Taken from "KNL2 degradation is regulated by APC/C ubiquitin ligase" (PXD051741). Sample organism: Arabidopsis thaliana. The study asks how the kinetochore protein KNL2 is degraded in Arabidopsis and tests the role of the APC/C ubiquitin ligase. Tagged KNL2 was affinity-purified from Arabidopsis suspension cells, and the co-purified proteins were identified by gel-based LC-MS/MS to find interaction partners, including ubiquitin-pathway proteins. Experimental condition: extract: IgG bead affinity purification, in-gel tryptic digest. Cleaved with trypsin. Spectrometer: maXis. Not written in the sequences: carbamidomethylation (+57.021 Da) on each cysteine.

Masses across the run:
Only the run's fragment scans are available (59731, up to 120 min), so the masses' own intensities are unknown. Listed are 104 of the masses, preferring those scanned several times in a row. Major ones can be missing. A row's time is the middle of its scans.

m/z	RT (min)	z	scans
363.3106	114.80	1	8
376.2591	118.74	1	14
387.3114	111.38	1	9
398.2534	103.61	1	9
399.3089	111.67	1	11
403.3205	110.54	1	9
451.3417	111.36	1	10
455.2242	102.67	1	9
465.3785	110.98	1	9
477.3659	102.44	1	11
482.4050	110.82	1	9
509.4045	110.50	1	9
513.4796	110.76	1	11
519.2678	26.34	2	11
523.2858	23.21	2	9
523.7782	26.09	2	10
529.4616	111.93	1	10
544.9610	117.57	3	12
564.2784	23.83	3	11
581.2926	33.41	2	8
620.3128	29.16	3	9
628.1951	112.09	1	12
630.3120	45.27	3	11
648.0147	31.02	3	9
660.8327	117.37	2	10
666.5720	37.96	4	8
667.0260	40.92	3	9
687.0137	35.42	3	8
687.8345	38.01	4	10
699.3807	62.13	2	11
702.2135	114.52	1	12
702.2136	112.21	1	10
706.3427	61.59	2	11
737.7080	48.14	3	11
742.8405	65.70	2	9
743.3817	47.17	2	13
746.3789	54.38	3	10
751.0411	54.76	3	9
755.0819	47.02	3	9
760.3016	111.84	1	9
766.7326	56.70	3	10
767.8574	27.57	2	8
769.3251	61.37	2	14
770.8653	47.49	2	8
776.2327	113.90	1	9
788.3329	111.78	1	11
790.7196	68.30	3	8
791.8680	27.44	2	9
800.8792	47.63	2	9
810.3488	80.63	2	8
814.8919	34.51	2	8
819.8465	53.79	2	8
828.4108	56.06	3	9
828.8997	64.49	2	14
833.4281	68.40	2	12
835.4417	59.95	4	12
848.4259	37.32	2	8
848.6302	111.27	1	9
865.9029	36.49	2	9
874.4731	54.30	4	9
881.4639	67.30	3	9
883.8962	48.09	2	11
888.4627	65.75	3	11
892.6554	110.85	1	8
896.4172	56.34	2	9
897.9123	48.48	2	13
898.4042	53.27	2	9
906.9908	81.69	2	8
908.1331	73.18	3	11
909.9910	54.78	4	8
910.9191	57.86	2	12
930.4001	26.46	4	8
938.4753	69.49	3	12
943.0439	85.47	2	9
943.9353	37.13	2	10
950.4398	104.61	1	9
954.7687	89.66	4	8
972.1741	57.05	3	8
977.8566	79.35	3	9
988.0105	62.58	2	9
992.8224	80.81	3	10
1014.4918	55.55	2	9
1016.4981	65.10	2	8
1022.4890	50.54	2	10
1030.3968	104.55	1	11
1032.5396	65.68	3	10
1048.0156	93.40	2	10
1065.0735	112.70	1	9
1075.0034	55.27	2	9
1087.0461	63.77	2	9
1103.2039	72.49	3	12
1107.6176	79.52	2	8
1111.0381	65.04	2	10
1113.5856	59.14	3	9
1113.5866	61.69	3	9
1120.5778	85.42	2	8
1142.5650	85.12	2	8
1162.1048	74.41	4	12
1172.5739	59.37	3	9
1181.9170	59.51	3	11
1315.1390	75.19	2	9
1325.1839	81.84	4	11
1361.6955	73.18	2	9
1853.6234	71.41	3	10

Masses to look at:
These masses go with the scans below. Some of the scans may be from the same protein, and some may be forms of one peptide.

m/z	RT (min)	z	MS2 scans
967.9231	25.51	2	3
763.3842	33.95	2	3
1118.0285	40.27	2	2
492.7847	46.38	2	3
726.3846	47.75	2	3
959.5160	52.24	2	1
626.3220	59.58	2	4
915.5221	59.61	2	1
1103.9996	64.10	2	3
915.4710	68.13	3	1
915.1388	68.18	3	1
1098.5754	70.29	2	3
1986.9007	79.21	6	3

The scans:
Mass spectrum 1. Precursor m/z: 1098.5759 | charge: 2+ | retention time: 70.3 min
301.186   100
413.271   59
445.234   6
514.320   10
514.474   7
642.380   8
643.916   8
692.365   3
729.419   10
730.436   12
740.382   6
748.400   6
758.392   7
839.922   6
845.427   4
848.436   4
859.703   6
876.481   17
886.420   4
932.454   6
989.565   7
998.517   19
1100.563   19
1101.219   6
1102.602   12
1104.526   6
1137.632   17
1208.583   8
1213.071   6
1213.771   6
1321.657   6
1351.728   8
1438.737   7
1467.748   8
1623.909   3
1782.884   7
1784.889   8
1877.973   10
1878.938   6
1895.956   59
Match: TVVLTDESSQFLFSDILPGK
ID confidence: 99%
Could also be: none found
Fragment assignments: 301.186 [y3], 413.271 [b4], 514.320 [b5], 642.380 [y6], 729.419 [y7], 740.382 [b7-H2O], 758.392 [b7], 845.427 [b8], 876.481 [y8], 932.454 [b9], 989.565 [y9], 998.517 [y18++], 1351.728 [y12], 1438.737 [y13], 1467.748 [b13], 1782.884 [b16], 1877.973 [b17-H2O], 1878.938 [b17-NH3], 1895.956 [b17]

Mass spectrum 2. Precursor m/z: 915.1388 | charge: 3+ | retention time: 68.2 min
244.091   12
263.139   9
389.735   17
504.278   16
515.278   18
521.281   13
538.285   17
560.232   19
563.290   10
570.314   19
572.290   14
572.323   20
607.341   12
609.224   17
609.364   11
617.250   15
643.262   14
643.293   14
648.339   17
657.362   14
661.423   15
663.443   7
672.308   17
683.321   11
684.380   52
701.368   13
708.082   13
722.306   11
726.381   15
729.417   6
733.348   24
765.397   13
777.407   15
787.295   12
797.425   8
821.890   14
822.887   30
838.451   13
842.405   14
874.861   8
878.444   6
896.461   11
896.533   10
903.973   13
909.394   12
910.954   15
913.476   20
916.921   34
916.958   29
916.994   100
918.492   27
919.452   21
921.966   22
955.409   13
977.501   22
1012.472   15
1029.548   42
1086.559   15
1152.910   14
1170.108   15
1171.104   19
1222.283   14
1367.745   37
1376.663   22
Match: GVFTPAPSPYDMLPIQSPELVGSVNK
ID confidence: 60%
Could also be: none found
Fragment assignments: 504.278 [y5], 515.278 [y10++], 570.314 [y11-H2O++], 684.380 [y13++], 797.425 [y15-H2O++], 1029.548 [y10], 1170.108 [y22++], 1367.745 [y13], 1376.663 [b13]

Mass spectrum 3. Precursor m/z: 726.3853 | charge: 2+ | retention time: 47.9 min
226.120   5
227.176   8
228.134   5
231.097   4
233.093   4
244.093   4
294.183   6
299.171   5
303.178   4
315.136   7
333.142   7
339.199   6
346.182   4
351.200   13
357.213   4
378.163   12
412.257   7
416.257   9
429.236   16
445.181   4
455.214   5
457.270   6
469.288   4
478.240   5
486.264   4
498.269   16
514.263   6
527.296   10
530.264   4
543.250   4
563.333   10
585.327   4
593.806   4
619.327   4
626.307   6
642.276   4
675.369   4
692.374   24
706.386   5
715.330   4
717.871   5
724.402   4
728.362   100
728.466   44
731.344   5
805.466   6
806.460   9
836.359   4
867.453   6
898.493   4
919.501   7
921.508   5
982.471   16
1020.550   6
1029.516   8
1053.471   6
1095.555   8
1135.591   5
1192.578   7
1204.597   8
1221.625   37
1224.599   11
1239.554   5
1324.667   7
Match: KVELDSIEDYIK
ID confidence: 90%
Could also be: none found
Fragment assignments: 339.199 [b3-H2O], 357.213 [b3], 585.327 [b5], 717.871 [precursor-NH3++], 867.453 [y7], 982.471 [y8], 1029.516 [b9], 1095.555 [y9], 1192.578 [b10], 1224.599 [y10]

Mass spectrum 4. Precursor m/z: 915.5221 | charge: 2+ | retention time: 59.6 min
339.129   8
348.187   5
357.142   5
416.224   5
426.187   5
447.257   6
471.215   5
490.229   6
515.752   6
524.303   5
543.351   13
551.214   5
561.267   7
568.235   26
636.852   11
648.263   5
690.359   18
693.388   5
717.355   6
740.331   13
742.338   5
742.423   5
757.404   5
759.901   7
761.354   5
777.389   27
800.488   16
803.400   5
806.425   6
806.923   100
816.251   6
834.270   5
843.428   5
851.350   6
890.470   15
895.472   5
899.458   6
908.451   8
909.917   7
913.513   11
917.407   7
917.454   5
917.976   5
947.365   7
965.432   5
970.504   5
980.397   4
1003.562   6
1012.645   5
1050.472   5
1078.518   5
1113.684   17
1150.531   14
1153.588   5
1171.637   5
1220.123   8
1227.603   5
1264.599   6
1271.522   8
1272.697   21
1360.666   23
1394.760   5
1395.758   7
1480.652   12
Match: FVQDAGVTVLGTVPSLVK
ID confidence: 90%
Could also be: none found
Fragment assignments: 490.229 [b4], 543.351 [y5], 561.267 [b5], 717.355 [b7], 800.488 [y8], 899.458 [b9-H2O], 1012.645 [y10], 1113.684 [y11]

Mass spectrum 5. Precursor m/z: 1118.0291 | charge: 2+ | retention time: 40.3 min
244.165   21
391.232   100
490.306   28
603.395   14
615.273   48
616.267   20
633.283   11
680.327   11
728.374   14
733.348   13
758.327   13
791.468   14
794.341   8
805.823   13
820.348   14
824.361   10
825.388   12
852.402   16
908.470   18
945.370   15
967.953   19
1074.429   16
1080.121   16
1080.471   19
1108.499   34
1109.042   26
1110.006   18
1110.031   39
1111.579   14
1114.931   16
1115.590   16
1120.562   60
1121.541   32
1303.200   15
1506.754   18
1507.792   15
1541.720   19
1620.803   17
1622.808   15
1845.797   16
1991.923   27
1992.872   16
Match: GAATDAQNGGTEN[Deamidated]QQSTIVFPK
ID confidence: 60%
Could also be: GAATDAQNGGTENQQ[Deamidated]STIVFPK [10%]; GAATDAQN[Deamidated]GGTENQQSTIVFPK [5%]; GAATDAQNGGTENQ[Deamidated]QSTIVFPK [5%]
The fragments leave the site open.
Fragment assignments (first sequence): 244.165 [y2], 391.232 [y3], 490.306 [y4], 603.395 [y5], 615.273 [b7], 791.468 [y7], 967.953 [y18++], 1109.042 [precursor-H2O++], 1506.754 [y14], 1620.803 [y15], 1991.923 [b20]

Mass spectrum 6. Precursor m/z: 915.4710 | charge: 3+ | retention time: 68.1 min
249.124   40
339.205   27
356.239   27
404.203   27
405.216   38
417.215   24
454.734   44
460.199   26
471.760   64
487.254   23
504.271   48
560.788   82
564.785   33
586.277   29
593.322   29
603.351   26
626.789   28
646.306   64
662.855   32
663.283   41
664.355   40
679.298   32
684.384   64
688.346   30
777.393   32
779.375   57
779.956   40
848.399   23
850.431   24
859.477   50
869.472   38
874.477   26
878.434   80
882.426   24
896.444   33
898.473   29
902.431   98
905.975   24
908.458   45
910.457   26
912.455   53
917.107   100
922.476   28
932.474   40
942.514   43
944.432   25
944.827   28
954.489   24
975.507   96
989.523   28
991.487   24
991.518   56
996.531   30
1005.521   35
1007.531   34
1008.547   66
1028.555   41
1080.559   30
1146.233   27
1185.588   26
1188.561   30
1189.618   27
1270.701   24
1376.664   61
Match: GVFTPAPSPYDMLPIQSPELVGSVNK with an M+1 precursor
ID confidence: 60%
Could also be: none found
Fragment assignments: 405.216 [b4], 471.760 [y9++], 487.254 [y5-NH3], 504.271 [y5], 603.351 [y6], 684.384 [y13++], 942.514 [y9], 1270.701 [y12], 1376.664 [b13]

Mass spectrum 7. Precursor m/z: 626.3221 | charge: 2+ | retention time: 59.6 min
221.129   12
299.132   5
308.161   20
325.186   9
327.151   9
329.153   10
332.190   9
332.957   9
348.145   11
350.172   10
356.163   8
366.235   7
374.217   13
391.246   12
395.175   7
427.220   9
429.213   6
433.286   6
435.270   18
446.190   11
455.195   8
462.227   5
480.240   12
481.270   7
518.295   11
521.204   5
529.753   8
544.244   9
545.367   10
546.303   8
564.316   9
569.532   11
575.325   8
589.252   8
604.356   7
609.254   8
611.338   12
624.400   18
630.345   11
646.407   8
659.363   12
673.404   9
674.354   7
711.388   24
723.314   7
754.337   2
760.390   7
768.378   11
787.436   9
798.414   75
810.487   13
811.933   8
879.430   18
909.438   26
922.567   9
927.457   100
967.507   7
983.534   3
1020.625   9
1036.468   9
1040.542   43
Match: NPLESFELFR
ID confidence: 99%
Could also be: none found
Fragment assignments: 308.161 [b3-NH3], 325.186 [b3], 427.220 [int(PLES)], 435.270 [y3], 546.303 [y4-H2O], 564.316 [y4], 711.388 [y5], 798.414 [y6], 909.438 [y7-H2O], 927.457 [y7], 1040.542 [y8]

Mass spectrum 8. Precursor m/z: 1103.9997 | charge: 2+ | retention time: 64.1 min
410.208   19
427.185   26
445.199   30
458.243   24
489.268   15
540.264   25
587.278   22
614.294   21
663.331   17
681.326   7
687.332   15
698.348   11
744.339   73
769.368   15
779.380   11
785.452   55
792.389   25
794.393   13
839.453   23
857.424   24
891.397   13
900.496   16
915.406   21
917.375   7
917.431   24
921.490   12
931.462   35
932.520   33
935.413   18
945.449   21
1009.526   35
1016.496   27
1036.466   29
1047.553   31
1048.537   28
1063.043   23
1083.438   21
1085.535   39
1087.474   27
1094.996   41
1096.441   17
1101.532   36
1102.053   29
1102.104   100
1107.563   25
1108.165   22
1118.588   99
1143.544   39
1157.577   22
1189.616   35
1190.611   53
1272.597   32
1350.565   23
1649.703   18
Match: [Acetyl]-SDISIDALGQTMGDFSNHEK
ID confidence: 90%
Could also be: none found
Fragment assignments: 427.185 [b4-H2O], 445.199 [b4], 540.264 [b5-H2O], 614.294 [y5], 744.339 [b7], 857.424 [b8], 915.406 [y8-H2O], 1094.996 [precursor-H2O++], 1143.544 [b11], 1350.565 [y12], 1649.703 [y15]

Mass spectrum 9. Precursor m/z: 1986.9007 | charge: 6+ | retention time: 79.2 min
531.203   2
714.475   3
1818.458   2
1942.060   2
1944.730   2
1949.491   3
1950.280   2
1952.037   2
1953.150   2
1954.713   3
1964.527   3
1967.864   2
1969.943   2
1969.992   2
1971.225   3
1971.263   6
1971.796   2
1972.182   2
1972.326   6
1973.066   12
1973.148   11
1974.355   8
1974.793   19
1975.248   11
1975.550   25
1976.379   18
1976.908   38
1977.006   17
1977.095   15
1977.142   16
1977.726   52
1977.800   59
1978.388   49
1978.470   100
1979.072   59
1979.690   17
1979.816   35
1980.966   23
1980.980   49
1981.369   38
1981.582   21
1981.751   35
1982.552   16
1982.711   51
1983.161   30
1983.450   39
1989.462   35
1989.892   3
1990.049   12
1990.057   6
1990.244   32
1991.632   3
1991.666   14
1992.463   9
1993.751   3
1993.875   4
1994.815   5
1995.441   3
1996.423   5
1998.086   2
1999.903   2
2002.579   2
Match: no reliable match

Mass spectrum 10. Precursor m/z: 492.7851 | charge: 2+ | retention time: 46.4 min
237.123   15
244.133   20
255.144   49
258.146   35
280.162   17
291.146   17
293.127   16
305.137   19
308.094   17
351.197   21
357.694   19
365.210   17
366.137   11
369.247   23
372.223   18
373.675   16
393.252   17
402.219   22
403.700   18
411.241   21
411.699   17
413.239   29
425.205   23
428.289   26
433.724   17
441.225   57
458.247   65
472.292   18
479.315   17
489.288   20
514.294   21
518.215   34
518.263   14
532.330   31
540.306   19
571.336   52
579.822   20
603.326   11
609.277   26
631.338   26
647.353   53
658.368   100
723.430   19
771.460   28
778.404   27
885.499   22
Match: VNISLWPR
ID confidence: 99%
Could also be: none found
Fragment assignments: 255.144 [y2-NH3], 441.225 [y3-NH3], 458.247 [y3], 571.336 [y4], 658.368 [y5], 771.460 [y6], 885.499 [y7]

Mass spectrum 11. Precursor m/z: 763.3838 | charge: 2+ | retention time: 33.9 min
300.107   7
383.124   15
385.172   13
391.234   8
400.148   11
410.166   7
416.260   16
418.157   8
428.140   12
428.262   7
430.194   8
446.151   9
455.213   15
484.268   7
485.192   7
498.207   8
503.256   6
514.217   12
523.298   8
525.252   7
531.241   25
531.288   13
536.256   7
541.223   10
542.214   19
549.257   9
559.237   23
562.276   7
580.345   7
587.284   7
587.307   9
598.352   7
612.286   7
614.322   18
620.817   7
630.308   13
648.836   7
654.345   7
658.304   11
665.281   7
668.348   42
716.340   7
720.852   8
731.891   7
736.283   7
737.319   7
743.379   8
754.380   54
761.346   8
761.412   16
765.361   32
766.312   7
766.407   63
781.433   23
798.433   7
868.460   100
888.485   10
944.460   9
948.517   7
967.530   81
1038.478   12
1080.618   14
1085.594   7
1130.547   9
Match: ESDNLVSLHDQIR
ID confidence: 99%
Could also be: none found
Fragment assignments: 416.260 [y3], 418.157 [a4], 428.140 [b4-H2O], 430.194 [int(SDNL)], 446.151 [b4], 484.268 [y8++], 531.241 [a5], 531.288 [y4], 541.223 [b5-H2O], 542.214 [b5-NH3], 559.237 [b5], 630.308 [a6], 658.304 [b6], 668.348 [y5], 754.380 [precursor-H2O++], 781.433 [y6], 868.460 [y7], 967.530 [y8], 1080.618 [y9]

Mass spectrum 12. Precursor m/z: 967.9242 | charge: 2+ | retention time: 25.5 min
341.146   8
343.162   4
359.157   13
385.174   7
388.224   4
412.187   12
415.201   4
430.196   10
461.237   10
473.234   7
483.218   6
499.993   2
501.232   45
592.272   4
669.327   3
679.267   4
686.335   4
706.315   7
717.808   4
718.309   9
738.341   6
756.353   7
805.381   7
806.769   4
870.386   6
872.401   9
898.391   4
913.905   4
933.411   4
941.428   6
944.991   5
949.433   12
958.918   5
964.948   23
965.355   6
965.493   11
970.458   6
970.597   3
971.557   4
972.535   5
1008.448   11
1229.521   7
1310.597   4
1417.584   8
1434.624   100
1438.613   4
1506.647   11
Match: ASAEAAPASGDSDVNMQDAK
ID confidence: 90%
Could also be: none found
Fragment assignments: 341.146 [b4-H2O], 343.162 [int(AEAA)], 359.157 [b4], 412.187 [b5-H2O], 430.196 [b5], 461.237 [y4], 473.234 [a6], 483.218 [b6-H2O], 501.232 [b6], 592.272 [y5], 669.327 [b8], 706.315 [y6], 717.808 [y14++], 738.341 [b9-H2O], 756.353 [b9], 805.381 [y7], 958.918 [precursor-H2O++], 1229.521 [b14], 1417.584 [y14-NH3], 1434.624 [y14]

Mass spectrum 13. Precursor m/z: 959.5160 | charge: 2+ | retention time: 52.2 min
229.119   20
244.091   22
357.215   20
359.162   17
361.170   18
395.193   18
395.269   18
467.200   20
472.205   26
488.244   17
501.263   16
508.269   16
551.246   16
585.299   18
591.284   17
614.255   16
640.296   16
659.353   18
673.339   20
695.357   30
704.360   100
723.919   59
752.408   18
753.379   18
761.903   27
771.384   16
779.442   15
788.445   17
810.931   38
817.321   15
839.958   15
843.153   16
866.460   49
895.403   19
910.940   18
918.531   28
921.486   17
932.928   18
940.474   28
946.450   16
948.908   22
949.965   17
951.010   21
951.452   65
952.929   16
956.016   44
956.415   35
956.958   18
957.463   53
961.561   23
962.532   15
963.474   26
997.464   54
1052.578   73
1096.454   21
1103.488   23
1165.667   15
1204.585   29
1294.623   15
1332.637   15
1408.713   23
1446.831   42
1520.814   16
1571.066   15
Match: DIDQPALIPHIAEASSLK
ID confidence: 90%
Could also be: none found
Fragment assignments: 229.119 [b2], 395.269 [int(PALI)], 472.205 [b4], 551.246 [b5-H2O], 640.296 [b6], 723.919 [y14++], 753.379 [b7], 779.442 [y15-NH3++], 866.460 [b8], 951.010 [precursor-NH3++], 1052.578 [y10], 1165.667 [y11], 1446.831 [y14]

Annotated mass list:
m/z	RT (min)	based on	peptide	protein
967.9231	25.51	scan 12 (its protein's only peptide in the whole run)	ASAEAAPASGDSDVNMQDAK	HSP70-15 (rests on one peptide)
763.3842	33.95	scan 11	ESDNLVSLHDQIR	VPS52
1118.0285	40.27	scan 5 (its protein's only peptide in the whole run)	GAATDAQNGGTEN[Deamidated]QQSTIVFPK (uncertain)	HSP70-15, if the peptide is right (rests on one peptide)
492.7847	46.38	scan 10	VNISLWPR	VPS52 (or a close relative)
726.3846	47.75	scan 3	KVELDSIEDYIK	VPS52
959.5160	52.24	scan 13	DIDQPALIPHIAEASSLK	VPS52
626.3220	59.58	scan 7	NPLESFELFR	AAE18
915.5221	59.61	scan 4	FVQDAGVTVLGTVPSLVK	AAE18
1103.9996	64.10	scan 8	[Acetyl]-SDISIDALGQTMGDFSNHEK	VPS52
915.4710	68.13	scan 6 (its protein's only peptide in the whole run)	GVFTPAPSPYDMLPIQSPELVGSVNK with an M+1 precursor (uncertain)	BAM7, if the peptide is right (rests on one peptide)
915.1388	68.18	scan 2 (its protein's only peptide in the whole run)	GVFTPAPSPYDMLPIQSPELVGSVNK (uncertain)	BAM7, if the peptide is right (rests on one peptide)
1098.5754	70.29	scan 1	TVVLTDESSQFLFSDILPGK	Carbohydrate-binding-like fold (A0A178VGR0)
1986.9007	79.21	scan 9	unknown	-

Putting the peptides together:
- Scans 3, 8, 10, 11 and 13: 5 peptides of Vacuolar protein sorting-associated protein 52 A (VPS52, Q94KD3). These scans cover residues 2-21, 85-109, 349-366 and 458-465 of its 707 residues. 1 of the peptides could also come from a close relative.
- Scans 4 and 7: 2 peptides of Probable acyl-activating enzyme 18, peroxisomal (AAE18, Q84P17). These scans cover residues 116-125 and 438-455 of its 727 residues.